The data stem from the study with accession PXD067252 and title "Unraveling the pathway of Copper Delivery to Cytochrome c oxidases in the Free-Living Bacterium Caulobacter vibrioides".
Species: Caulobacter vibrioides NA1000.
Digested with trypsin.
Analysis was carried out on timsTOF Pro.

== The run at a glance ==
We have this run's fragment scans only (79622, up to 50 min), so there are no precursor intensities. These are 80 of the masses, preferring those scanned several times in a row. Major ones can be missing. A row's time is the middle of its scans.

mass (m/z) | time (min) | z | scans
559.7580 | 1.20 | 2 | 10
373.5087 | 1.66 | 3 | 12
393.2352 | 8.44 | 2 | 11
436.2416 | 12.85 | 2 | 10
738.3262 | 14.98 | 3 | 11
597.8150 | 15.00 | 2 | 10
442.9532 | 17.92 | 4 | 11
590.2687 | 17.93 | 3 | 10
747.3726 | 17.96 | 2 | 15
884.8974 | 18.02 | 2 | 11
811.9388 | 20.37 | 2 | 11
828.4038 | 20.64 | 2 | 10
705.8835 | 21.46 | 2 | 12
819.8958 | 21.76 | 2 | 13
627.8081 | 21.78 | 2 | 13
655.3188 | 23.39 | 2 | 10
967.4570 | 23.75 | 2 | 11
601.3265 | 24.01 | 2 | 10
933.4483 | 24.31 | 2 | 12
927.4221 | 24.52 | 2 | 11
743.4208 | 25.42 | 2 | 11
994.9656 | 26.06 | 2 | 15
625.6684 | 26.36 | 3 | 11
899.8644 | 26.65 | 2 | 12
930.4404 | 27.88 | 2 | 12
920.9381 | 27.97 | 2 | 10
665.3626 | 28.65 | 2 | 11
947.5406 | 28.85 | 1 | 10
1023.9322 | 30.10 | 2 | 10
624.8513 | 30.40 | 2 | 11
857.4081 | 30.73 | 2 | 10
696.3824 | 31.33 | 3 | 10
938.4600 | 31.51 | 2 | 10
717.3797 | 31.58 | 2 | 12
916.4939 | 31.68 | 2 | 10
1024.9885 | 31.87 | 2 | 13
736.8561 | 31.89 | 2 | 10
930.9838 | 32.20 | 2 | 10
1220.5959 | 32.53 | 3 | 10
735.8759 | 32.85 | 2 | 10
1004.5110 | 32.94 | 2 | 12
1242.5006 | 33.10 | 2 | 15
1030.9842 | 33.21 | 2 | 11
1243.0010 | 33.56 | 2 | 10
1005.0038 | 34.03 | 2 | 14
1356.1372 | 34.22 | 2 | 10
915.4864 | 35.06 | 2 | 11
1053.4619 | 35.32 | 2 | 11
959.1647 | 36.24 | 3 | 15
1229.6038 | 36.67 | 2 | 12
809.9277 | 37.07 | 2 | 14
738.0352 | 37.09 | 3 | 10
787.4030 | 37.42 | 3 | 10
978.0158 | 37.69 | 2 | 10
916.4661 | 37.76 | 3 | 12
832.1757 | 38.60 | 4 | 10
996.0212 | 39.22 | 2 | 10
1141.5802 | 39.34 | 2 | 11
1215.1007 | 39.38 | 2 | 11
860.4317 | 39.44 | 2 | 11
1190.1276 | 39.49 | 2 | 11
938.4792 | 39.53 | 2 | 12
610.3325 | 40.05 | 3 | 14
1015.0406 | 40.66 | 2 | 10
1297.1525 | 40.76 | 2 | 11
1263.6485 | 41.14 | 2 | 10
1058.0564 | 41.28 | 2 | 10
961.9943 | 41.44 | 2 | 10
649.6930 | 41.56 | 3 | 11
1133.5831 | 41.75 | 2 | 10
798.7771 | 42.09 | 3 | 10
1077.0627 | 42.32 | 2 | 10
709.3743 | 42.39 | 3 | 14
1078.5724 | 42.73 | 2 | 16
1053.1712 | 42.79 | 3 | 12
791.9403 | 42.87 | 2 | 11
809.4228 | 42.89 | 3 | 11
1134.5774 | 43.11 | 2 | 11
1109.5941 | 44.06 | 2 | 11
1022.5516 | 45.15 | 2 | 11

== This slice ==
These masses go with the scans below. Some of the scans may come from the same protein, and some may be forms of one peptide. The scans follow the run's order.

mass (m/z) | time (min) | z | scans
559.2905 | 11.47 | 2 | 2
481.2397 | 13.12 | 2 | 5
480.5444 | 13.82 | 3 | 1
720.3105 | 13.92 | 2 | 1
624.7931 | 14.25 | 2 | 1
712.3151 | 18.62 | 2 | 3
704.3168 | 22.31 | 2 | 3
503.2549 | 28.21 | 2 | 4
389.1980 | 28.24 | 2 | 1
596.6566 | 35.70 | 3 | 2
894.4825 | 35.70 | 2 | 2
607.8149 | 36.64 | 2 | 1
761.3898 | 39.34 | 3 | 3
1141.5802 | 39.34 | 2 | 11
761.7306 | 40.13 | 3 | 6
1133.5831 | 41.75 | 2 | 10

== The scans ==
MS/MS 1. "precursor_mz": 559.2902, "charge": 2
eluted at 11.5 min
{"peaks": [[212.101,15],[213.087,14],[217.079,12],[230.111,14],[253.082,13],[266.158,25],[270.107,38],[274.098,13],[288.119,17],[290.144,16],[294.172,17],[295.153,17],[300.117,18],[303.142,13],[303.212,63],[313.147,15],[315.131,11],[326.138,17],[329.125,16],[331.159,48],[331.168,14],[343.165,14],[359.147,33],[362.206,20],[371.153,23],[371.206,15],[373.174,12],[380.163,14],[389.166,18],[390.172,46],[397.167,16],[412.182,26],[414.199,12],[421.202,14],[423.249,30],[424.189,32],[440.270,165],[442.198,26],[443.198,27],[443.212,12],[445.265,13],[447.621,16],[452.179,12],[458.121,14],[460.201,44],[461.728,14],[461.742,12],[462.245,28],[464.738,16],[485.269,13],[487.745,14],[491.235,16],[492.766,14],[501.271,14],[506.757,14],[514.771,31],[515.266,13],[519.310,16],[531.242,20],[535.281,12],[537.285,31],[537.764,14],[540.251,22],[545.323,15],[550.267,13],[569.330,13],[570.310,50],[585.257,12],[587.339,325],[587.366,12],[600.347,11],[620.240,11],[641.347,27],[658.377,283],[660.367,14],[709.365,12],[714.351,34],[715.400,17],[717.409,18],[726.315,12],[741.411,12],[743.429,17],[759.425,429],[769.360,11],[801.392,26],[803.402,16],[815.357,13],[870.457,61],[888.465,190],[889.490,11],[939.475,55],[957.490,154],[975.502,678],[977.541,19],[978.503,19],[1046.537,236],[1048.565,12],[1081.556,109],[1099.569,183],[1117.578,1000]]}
Matched peaks: 212.10 b3-H2O, 217.08 int(SE), 230.11 b3, 266.16 int(HK), 270.11 int(ASE-H2O), 288.12 int(ASE), 303.21 y2, 371.21 y6-H2O++, 389.17 int(ASET), 423.25 y3-NH3, 440.27 y3, 442.20 b5-H2O, 460.20 b5, 514.77 y9-H2O++, 515.27 y9-NH3++, 531.24 b6, 569.33 y4-H2O, 570.31 y4-NH3, 587.34 y4, 641.35 y5-NH3, 658.38 y5, 741.41 y6-H2O, 759.43 y6, 815.36 b8, 870.46 y7-H2O, 888.47 y7, 957.49 y8-H2O, 975.50 y8, 1046.54 y9
Call: AASETAFHKR
Chance of being right: 0.99
From: Pyruvate dehydrogenase E1 component subunit alpha (pdhA, A0A0H3C8U6)

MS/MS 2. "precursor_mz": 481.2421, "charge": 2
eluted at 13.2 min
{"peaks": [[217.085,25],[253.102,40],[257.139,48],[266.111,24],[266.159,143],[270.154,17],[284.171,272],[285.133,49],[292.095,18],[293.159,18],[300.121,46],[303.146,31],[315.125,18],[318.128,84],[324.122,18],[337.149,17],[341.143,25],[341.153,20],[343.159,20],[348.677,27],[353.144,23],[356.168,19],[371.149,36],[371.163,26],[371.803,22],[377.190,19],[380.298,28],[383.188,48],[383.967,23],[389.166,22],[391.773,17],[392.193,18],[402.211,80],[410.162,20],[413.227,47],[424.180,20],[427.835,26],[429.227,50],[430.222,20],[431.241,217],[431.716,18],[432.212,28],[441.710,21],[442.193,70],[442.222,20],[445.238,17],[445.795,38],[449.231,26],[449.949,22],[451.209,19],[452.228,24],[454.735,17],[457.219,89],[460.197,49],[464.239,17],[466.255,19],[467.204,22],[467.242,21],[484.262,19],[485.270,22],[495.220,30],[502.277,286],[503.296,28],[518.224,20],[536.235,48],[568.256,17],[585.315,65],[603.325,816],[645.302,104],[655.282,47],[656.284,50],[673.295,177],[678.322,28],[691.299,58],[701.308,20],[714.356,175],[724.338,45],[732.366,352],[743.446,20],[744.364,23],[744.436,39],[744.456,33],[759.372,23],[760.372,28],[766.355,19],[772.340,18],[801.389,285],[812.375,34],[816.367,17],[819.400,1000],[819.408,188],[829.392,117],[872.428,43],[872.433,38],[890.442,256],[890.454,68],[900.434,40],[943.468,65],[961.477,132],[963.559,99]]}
Against scan 1, the neutral mass is about 156.10 Da lighter. The peaks in common include that scan's b5. Shifted by that mass: that scan's y3 to 284.17 (y2 here), y4 to 431.24 (y3 here), y5 to 502.28 (y4 here), y6 to 603.33 (y5 here), y7 to 732.37 (y6 here).
Matched peaks: 257.14 int(FH-CO), 266.16 y2-H2O, 284.17 y2, 285.13 int(FH), 293.16 y5-H2O++, 300.12 int(SET-H2O), 318.13 int(SET), 341.14 b4-H2O, 389.17 int(ASET), 413.23 y3-H2O, 431.24 y3, 432.21 a5, 442.19 b5-H2O, 457.22 int(TAFH), 460.20 b5, 502.28 y4, 585.32 y5-H2O, 603.33 y5, 714.36 y6-H2O, 732.37 y6, 801.39 y7-H2O, 819.40 y7, 872.43 y8-H2O, 890.44 y8, 961.48 parent
Call: AASETAFHK
Chance of being right: 0.99
From: Pyruvate dehydrogenase E1 component subunit alpha (pdhA, A0A0H3C8U6)

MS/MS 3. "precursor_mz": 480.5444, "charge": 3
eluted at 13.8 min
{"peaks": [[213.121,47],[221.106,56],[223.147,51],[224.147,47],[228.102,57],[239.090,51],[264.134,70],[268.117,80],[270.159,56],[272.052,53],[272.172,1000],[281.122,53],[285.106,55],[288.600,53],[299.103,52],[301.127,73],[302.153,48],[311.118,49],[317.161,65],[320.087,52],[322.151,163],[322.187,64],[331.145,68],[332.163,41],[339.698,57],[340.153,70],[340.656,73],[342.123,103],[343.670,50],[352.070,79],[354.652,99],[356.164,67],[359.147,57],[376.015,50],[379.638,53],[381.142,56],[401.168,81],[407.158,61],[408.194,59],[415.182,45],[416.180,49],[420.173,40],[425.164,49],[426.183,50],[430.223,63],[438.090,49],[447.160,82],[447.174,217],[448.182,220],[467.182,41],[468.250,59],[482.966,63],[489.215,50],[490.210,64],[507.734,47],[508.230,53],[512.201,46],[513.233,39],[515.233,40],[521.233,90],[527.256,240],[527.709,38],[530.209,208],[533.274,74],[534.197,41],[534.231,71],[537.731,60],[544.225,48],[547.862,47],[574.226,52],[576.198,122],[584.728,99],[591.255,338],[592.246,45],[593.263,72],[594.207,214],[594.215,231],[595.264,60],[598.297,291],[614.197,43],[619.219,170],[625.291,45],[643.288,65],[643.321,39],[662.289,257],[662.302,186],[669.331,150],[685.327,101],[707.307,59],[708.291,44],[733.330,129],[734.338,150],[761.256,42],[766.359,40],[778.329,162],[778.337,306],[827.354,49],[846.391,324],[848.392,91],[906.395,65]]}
Matched peaks: 272.17 y2, 288.60 b5-H2O++, 332.16 int(M(+15.99)LA), 342.12 int(GHM(+15.99)), 416.18 b8-H2O++, 447.17 b4, 527.26 y5-CH4SO, 530.21 b5-CH4SO, 534.23 y4, 574.23 y5-NH3, 576.20 b5-H2O, 584.73 b11++, 591.26 y5, 594.21 b5, 598.30 y6-CH4SO, 662.29 y6, 669.33 y7-CH4SO, 707.31 b6, 733.33 y7, 778.33 b7, 906.40 b9
Call: DHGHM(+15.99)LAAGM(+15.99)DPR
Chance of being right: 0.99
From: Pyruvate dehydrogenase E1 component subunit alpha (pdhA, A0A0H3C8U6)

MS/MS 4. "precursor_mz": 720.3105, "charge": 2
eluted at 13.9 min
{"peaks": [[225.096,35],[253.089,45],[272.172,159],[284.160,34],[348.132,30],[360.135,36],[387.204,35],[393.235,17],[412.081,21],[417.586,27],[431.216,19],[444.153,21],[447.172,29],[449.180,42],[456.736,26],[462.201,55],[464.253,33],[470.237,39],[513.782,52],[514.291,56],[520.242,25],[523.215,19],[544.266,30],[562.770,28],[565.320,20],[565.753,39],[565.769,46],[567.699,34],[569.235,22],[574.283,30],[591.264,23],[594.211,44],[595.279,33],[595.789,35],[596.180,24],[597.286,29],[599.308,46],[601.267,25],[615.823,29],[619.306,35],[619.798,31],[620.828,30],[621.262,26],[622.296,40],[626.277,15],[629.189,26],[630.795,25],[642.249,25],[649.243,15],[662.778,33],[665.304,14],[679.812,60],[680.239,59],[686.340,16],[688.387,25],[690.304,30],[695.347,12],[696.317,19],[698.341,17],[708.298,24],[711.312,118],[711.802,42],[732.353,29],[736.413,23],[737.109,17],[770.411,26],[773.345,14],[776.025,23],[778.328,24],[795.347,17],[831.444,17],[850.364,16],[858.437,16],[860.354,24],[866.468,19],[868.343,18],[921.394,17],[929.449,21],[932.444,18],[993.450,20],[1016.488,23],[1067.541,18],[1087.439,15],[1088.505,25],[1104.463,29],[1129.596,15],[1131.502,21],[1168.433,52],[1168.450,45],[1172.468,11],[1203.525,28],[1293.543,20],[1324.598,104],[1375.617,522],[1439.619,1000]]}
The same neutral mass as scan 3, at another charge and at about the same time. Shared peaks include scan 3's b4, b5, b7, y2 and y5.
Matched peaks: 225.10 a2, 253.09 b2, 272.17 y2, 387.20 y3, 447.17 b4, 470.24 y4-CH4SO, 565.75 y10++, 591.26 y5, 594.21 b5, 711.31 parent-H2O++, 711.80 parent-NH3++, 778.33 b7, 929.45 y9-CH4SO, 993.45 y9, 1168.45 b11, 1324.60 y12, 1439.62 parent
Call: DHGHM(+15.99)LAAGM(+15.99)DPR
Chance of being right: 0.99
From: Pyruvate dehydrogenase E1 component subunit alpha (pdhA, A0A0H3C8U6)

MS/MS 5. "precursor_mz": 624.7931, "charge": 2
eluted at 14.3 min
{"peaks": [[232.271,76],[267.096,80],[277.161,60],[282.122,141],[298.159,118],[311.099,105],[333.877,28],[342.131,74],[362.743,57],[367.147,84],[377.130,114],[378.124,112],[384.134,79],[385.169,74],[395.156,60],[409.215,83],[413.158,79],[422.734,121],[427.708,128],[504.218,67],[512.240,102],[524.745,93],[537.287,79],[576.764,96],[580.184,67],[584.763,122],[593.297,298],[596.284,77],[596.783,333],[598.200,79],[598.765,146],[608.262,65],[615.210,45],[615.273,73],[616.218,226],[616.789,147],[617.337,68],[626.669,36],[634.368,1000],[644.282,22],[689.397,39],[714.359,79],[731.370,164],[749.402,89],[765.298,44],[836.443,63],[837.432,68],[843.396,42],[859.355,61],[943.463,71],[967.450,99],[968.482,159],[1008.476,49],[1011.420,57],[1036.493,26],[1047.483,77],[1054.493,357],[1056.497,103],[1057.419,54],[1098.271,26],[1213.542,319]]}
Matched peaks: 282.12 b3, 385.17 a4, 395.16 b4-H2O, 413.16 b4, 596.28 y10++, 615.21 b6, 617.34 y5-NH3, 634.37 y5, 731.37 y6-H2O, 749.40 y6, 765.30 b8-H2O, 836.44 y7, 967.45 y8, 1036.49 y9-H2O, 1054.49 y9
Call: GHSMSDPAKYR
Chance of being right: 0.99
From: Pyruvate dehydrogenase E1 component subunit alpha (pdhA, A0A0H3C8U6)

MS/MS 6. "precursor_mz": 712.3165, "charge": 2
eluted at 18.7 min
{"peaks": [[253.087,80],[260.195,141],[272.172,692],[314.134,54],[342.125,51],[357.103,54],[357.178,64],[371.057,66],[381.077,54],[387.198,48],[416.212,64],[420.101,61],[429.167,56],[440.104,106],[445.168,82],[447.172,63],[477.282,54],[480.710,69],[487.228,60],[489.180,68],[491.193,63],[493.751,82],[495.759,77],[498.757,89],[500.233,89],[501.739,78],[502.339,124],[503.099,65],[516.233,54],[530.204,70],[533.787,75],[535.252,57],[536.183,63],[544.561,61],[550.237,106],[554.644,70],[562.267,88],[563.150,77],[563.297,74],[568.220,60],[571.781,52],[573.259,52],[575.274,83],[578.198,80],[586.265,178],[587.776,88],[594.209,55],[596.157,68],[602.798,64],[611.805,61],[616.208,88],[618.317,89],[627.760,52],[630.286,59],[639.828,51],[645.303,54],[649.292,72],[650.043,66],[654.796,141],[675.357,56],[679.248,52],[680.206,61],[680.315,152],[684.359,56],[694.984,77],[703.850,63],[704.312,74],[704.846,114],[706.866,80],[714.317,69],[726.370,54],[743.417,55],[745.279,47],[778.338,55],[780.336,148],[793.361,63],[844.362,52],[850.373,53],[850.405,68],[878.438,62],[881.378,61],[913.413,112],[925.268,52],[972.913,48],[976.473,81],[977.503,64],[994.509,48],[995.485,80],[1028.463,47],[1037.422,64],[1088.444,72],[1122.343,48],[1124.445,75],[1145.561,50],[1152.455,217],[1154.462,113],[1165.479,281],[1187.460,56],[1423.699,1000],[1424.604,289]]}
Against scan 4, the neutral mass is about 15.99 Da lighter. The peaks in common include scan 4's b4, b5, b7, y2 and y3. Moved by the same mass: scan 4's b11 to 1152.46.
Matched peaks: 272.17 y2, 387.20 y3, 429.17 b4-H2O, 447.17 b4, 480.71 y9-NH3++, 500.23 y4-H2O, 586.27 y11++, 594.21 b5, 654.80 y12++, 680.32 parent-CH4SO++, 778.34 b7, 1037.42 b10, 1152.46 b11
Call: DHGHM(+15.99)LAAGMDPR
Chance of being right: 0.98
From: Pyruvate dehydrogenase E1 component subunit alpha (pdhA, A0A0H3C8U6)

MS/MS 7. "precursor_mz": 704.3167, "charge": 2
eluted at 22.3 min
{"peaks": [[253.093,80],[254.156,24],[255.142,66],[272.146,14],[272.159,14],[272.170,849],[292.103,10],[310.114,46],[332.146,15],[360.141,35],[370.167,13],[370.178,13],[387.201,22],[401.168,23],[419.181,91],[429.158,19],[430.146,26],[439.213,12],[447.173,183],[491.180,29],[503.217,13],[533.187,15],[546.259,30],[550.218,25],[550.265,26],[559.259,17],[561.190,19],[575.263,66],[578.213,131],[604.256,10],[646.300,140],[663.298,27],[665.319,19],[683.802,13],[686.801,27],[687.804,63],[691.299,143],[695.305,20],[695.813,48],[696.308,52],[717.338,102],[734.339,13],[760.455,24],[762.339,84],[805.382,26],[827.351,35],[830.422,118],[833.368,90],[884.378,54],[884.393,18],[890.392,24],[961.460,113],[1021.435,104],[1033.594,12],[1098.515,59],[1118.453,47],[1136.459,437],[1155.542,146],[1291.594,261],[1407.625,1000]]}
Against scan 6, this peptide measures about 16.00 Da lighter. Shared peaks include scan 6's b4, y2 and y3. Shifted by that mass: that scan's b5 to 578.21, b7 to 762.34, b10 to 1021.44, b11 to 1136.46.
Matched peaks: 253.09 b2, 255.14 y2-NH3, 272.17 y2, 292.10 b3-H2O, 310.11 b3, 332.15 int(HGH), 370.17 y3-NH3, 387.20 y3, 419.18 a4, 429.16 b4-H2O, 439.21 int(GHML), 447.17 b4, 550.22 a5, 575.26 y5, 578.21 b5, 646.30 y6, 691.30 b6, 695.31 parent-H2O++, 695.81 parent-NH3++, 717.34 y7, 734.34 a7, 762.34 b7, 805.38 a8, 830.42 y8, 833.37 b8, 890.39 b9, 961.46 y9, 1021.44 b10, 1098.52 y10, 1118.45 b11-H2O, 1136.46 b11, 1155.54 y11, 1407.63 parent
Call: DHGHMLAAGMDPR
Chance of being right: 0.99
From: Pyruvate dehydrogenase E1 component subunit alpha (pdhA, A0A0H3C8U6)

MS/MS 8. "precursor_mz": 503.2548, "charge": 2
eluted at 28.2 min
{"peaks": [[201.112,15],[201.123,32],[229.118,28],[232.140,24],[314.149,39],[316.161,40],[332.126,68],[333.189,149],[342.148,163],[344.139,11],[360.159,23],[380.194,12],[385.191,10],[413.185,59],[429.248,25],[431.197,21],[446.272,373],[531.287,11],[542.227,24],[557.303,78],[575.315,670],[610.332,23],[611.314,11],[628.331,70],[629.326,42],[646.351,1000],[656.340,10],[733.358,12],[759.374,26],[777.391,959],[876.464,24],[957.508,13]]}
Matched peaks: 201.12 a2, 229.12 b2, 232.14 y2, 316.16 y3-NH3, 332.13 int(MAE), 333.19 y3, 342.15 b3-H2O, 360.16 b3, 380.19 y7-H2O++, 413.19 b4-H2O, 429.25 y4-NH3, 431.20 b4, 446.27 y4, 542.23 b5-H2O, 557.30 y5-H2O, 575.32 y5, 629.33 y6-NH3, 646.35 y6, 759.37 y7-H2O, 777.39 y7, 876.46 y8
Call: EVMAELTGR
Chance of being right: 0.99
From: Pyruvate dehydrogenase E1 component subunit alpha (pdhA, A0A0H3C8U6)

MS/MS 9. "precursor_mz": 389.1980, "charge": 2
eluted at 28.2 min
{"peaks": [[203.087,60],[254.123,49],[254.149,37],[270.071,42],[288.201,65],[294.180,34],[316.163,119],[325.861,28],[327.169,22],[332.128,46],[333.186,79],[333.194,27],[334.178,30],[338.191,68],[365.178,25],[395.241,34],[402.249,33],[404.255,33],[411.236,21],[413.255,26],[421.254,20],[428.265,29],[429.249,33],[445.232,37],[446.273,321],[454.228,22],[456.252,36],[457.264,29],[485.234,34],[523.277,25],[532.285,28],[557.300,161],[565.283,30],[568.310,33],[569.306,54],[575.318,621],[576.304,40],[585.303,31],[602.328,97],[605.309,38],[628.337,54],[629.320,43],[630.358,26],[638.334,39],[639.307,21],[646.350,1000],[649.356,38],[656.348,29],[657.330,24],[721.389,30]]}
Compared with scan 8, the neutral mass is about 228.11 Da lighter. Recurring here: scan 8's y3, y4, y5 and y6. Moved by the same mass: that scan's b4 to 203.09 (b2 here).
Matched peaks: 203.09 b2, 316.16 y3-NH3, 332.13 b3, 333.19 y3, 428.27 y4-H2O, 429.25 y4-NH3, 446.27 y4, 557.30 y5-H2O, 575.32 y5, 628.34 y6-H2O, 629.32 y6-NH3, 646.35 y6
Call: MAELTGR
Chance of being right: 0.95
From: Pyruvate dehydrogenase E1 component subunit alpha (pdhA, A0A0H3C8U6)

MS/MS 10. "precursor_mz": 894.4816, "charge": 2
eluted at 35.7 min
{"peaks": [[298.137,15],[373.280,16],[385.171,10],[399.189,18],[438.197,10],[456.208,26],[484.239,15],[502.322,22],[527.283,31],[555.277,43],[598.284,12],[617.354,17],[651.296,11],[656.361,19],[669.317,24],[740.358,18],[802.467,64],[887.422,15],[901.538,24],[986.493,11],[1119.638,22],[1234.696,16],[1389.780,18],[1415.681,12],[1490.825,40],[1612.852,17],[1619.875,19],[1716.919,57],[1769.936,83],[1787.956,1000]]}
Matched peaks: 298.14 b3, 373.28 y3, 385.17 int(PETG), 399.19 b4, 438.20 b5-H2O, 456.21 b5, 484.24 int(PETGV), 502.32 y4, 527.28 a6, 555.28 b6, 598.28 int(PETGVN), 617.35 y5, 669.32 b7, 740.36 b8, 802.47 y7, 887.42 b9, 901.54 y8, 986.49 b10, 1119.64 y10, 1389.78 y13, 1415.68 b14, 1490.83 y14, 1619.88 y15, 1716.92 y16, 1787.96 parent
Call: APETGVNAFVGKDELLK
Chance of being right: 0.99
From: Pyruvate dehydrogenase E1 component subunit alpha (pdhA, A0A0H3C8U6)

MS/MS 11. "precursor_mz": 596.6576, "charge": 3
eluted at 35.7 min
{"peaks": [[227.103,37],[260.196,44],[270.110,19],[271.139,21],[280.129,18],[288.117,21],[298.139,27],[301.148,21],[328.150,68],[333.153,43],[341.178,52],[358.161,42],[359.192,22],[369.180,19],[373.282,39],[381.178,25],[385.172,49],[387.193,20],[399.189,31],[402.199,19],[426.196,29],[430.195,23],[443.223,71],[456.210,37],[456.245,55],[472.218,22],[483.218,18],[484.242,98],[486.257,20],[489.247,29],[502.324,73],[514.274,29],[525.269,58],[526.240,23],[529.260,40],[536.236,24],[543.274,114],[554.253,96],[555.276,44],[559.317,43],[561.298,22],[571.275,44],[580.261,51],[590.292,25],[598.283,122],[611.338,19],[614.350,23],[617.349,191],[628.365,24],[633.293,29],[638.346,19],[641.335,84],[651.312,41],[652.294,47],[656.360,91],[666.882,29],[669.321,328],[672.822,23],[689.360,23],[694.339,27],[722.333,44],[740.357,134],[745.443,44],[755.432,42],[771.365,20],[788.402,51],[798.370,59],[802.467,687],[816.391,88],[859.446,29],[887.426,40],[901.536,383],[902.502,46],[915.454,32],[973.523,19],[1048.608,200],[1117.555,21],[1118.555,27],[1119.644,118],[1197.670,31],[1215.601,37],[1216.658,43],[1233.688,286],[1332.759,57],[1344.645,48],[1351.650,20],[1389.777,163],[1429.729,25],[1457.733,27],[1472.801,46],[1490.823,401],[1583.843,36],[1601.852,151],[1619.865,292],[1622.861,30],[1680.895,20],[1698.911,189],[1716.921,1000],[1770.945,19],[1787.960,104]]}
Same neutral mass as scan 10, at another charge and at about the same time. Recurring here: that scan's y5, y7, y8, y10, y13, y14, y15 and y16.
Matched peaks: 227.10 int(PE), 260.20 y2, 271.14 int(GVN), 280.13 b3-H2O, 298.14 b3, 328.15 int(PET), 358.16 int(DEL), 373.28 y3, 381.18 b4-H2O, 385.17 int(PETG), 399.19 b4, 430.20 int(GKDE), 456.21 b5, 484.24 int(PETGV), 486.26 int(KDEL), 502.32 y4, 555.28 b6, 598.28 int(PETGVN), 617.35 y5, 651.31 b7-H2O, 652.29 b7-NH3, 666.88 y12++, 669.32 b7, 740.36 b8, 745.44 y6, 802.47 y7, 887.43 b9, 901.54 y8, 1048.61 y9, 1119.64 y10, 1216.66 y11-NH3, 1233.69 y11, 1332.76 y12, 1389.78 y13, 1472.80 y14-H2O, 1490.82 y14, 1601.85 y15-H2O, 1619.87 y15, 1698.91 y16-H2O, 1716.92 y16, 1787.96 parent
Call: APETGVNAFVGKDELLK
Chance of being right: 0.99
From: Pyruvate dehydrogenase E1 component subunit alpha (pdhA, A0A0H3C8U6)

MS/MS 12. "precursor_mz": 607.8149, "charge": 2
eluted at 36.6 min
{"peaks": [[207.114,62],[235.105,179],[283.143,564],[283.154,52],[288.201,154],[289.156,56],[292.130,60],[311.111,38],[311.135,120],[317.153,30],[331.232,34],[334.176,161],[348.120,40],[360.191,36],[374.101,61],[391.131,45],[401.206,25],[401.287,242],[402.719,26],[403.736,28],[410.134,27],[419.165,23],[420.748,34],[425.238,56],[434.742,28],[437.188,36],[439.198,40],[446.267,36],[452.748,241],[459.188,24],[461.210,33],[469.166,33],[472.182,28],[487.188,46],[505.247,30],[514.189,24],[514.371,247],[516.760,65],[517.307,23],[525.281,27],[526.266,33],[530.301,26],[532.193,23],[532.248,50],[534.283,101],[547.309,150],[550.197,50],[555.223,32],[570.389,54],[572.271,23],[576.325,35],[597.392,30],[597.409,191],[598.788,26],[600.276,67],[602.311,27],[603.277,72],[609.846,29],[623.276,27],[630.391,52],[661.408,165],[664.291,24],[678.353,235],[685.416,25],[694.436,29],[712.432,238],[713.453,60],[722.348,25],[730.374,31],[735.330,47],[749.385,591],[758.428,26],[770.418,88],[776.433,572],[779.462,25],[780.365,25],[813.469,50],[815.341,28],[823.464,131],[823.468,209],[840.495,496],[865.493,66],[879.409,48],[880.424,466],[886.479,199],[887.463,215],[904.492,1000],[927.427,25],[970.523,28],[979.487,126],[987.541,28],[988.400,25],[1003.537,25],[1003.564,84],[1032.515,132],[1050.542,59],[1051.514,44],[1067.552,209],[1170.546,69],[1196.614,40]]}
Matched peaks: 283.14 a2, 288.20 y2, 292.13 int(YQ), 311.14 b2, 401.29 y3, 420.75 y7-CH4SO++, 439.20 b3, 452.75 y7++, 514.37 y4, 525.28 y8-H2O++, 534.28 y8++, 597.41 y5-CH4SO, 661.41 y5, 712.43 y6-CH4SO, 758.43 y6-H2O, 776.43 y6, 840.50 y7-CH4SO, 886.48 y7-H2O, 887.46 y7-NH3, 904.49 y7, 927.43 b7, 1067.55 y8
Call: FYQDM(+15.99)LLIR
Chance of being right: 0.99
From: Pyruvate dehydrogenase E1 component subunit alpha (pdhA, A0A0H3C8U6)
Probable co-eluting peptide: YAVMAMTDLAK (2+, m/z 607.30): 331.23 y3, 334.18 b3, 547.31 y5, 678.35 y6, 749.39 y7, 880.42 y8

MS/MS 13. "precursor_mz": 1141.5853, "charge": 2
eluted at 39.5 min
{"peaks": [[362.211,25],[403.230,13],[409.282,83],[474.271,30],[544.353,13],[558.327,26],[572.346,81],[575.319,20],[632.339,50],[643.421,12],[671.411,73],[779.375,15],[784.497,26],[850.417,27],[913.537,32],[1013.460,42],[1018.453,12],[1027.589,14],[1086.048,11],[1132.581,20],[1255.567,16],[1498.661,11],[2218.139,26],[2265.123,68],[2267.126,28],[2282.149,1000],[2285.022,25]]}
Matched peaks: 403.23 y3, 409.28 b4, 474.27 y4, 544.35 a5, 558.33 int(PVVYV), 572.35 b5, 575.32 y5, 632.34 y6, 643.42 a6, 671.41 b6, 779.38 y7, 784.50 b7, 850.42 y8, 913.54 b8, 1013.46 y9, 1027.59 b9, 1132.58 parent-H2O++, 1255.57 y11, 1498.66 y13, 2282.15 parent
Call: LPVVYVIENNQYAM(+15.99)GTAVER
Chance of being right: 0.99
From: Pyruvate dehydrogenase E1 component subunit alpha (pdhA, A0A0H3C8U6)

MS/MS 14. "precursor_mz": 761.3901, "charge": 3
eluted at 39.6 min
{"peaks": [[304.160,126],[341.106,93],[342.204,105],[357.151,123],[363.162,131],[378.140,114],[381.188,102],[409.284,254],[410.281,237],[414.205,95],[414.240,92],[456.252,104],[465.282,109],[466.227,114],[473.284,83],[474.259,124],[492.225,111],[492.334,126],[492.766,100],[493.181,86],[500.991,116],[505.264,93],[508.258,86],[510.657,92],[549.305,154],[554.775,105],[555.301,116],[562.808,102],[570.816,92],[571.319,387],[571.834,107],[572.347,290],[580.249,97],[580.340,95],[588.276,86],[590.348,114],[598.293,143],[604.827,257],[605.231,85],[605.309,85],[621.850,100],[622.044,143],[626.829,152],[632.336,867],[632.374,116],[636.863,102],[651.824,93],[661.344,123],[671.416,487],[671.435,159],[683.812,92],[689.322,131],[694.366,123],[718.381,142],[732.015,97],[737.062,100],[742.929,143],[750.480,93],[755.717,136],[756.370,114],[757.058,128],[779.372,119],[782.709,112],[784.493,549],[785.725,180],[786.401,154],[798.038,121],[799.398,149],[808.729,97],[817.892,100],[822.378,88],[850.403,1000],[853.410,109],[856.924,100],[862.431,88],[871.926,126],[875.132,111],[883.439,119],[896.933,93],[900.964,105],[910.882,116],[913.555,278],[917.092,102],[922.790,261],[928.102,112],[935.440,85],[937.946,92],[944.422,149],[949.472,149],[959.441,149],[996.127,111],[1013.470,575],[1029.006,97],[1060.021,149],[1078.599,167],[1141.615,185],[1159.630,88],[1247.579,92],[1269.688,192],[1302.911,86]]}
The same neutral mass as scan 13, in a different charge state and at about the same time. Recurring here: that scan's b6, b7, b8, y4, y6, y7, y8 and y9.
Matched peaks: 304.16 y2, 342.20 int(VIE), 357.15 int(NNQ), 381.19 y7-H2O++, 409.28 b4, 456.25 y4-H2O, 474.26 y4, 505.26 int(YVIE), 572.35 b5, 632.34 y6, 671.42 b6, 755.72 parent-NH3+++, 779.37 y7, 784.49 b7, 850.40 y8, 913.56 b8, 949.47 y9-CH4SO, 1013.47 y9, 1141.62 b10, 1269.69 b11
Call: LPVVYVIENNQYAM(+15.99)GTAVER
Chance of being right: 0.99
From: Pyruvate dehydrogenase E1 component subunit alpha (pdhA, A0A0H3C8U6)

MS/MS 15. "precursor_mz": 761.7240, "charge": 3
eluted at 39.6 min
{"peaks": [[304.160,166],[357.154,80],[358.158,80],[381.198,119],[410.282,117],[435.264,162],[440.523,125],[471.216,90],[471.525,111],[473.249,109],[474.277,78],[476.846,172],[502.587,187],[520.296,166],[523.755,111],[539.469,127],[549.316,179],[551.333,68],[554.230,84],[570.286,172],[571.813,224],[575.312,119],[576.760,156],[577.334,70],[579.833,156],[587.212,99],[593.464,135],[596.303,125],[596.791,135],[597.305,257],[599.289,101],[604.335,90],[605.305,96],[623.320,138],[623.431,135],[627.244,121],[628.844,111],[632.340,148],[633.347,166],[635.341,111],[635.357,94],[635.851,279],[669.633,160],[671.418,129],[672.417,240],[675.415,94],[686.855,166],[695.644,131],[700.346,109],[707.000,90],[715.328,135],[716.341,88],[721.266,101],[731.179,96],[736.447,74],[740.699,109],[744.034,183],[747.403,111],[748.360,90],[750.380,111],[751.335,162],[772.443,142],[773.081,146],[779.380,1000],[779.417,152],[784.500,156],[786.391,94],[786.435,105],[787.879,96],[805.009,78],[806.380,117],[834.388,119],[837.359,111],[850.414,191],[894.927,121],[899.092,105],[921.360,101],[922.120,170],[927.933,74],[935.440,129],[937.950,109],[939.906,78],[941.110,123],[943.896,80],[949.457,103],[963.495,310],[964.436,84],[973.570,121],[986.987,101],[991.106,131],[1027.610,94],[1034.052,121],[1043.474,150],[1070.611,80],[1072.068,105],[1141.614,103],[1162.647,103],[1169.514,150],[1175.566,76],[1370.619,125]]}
Matched peaks: 304.16 y2, 474.28 y4, 575.31 y5, 632.34 y6, 633.35 y6 M+1, 671.42 b6, 672.42 b6 M+1, 779.38 y7, 784.50 b7, 806.38 y14++, 850.41 y8, 986.99 y17++, 1141.61 b10
Call: LPVVYVIENNQYAM(+15.99)GTAVER via the M+1 peak
Chance of being right: 0.85
From: Pyruvate dehydrogenase E1 component subunit alpha (pdhA, A0A0H3C8U6)

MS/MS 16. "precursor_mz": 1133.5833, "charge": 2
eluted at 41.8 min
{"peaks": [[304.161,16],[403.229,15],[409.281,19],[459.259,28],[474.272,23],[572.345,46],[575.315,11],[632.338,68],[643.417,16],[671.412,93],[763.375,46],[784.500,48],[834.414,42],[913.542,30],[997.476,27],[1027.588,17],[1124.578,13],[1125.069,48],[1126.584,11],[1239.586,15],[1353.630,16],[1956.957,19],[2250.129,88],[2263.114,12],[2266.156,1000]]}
Compared with scan 14, this peptide measures about 16.00 Da lighter. Recurring here: that scan's b4, b5, b6, b7, b8, y2, y4 and y6. Moved by the same mass: that scan's y7 to 763.38, y8 to 834.41, y9 to 997.48.
Matched peaks: 304.16 y2, 403.23 y3, 409.28 b4, 459.26 int(PVVY), 474.27 y4, 572.35 b5, 575.32 y5, 632.34 y6, 643.42 a6, 671.41 b6, 763.38 y7, 784.50 b7, 834.41 y8, 913.54 b8, 997.48 y9, 1027.59 b9, 1124.58 parent-H2O++, 1125.07 parent-NH3++, 1239.59 y11, 1353.63 y12, 1956.96 y17, 2266.16 parent
Call: LPVVYVIENNQYAMGTAVER
Chance of being right: 0.99
From: Pyruvate dehydrogenase E1 component subunit alpha (pdhA, A0A0H3C8U6)

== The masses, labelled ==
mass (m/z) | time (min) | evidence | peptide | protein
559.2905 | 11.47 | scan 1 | AASETAFHKR | pdhA
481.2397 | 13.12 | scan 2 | AASETAFHK | pdhA
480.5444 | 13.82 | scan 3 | DHGHM(+15.99)LAAGM(+15.99)DPR | pdhA
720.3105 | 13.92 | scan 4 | DHGHM(+15.99)LAAGM(+15.99)DPR | pdhA
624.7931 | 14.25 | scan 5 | GHSMSDPAKYR | pdhA
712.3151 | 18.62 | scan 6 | DHGHM(+15.99)LAAGMDPR | pdhA
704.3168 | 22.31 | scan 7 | DHGHMLAAGMDPR | pdhA
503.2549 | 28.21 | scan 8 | EVMAELTGR | pdhA
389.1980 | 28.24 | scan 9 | MAELTGR | pdhA
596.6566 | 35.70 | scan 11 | APETGVNAFVGKDELLK | pdhA
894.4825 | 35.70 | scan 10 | APETGVNAFVGKDELLK | pdhA
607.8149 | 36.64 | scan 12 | FYQDM(+15.99)LLIR | pdhA
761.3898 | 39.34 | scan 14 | LPVVYVIENNQYAM(+15.99)GTAVER | pdhA
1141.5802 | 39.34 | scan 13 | LPVVYVIENNQYAM(+15.99)GTAVER | pdhA
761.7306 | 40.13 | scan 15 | LPVVYVIENNQYAM(+15.99)GTAVER via the M+1 peak | pdhA
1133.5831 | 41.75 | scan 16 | LPVVYVIENNQYAMGTAVER | pdhA

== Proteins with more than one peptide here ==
- Scans 1, 2, 3, 4, 5, 6, 7, 8, 9, 10, 11, 12, 13, 14, 15 and 16: 9 peptides of Pyruvate dehydrogenase E1 component subunit alpha (pdhA, A0A0H3C8U6). These scans cover residues 14-39, 87-108, 185-214 and 262-272 of its 343 residues.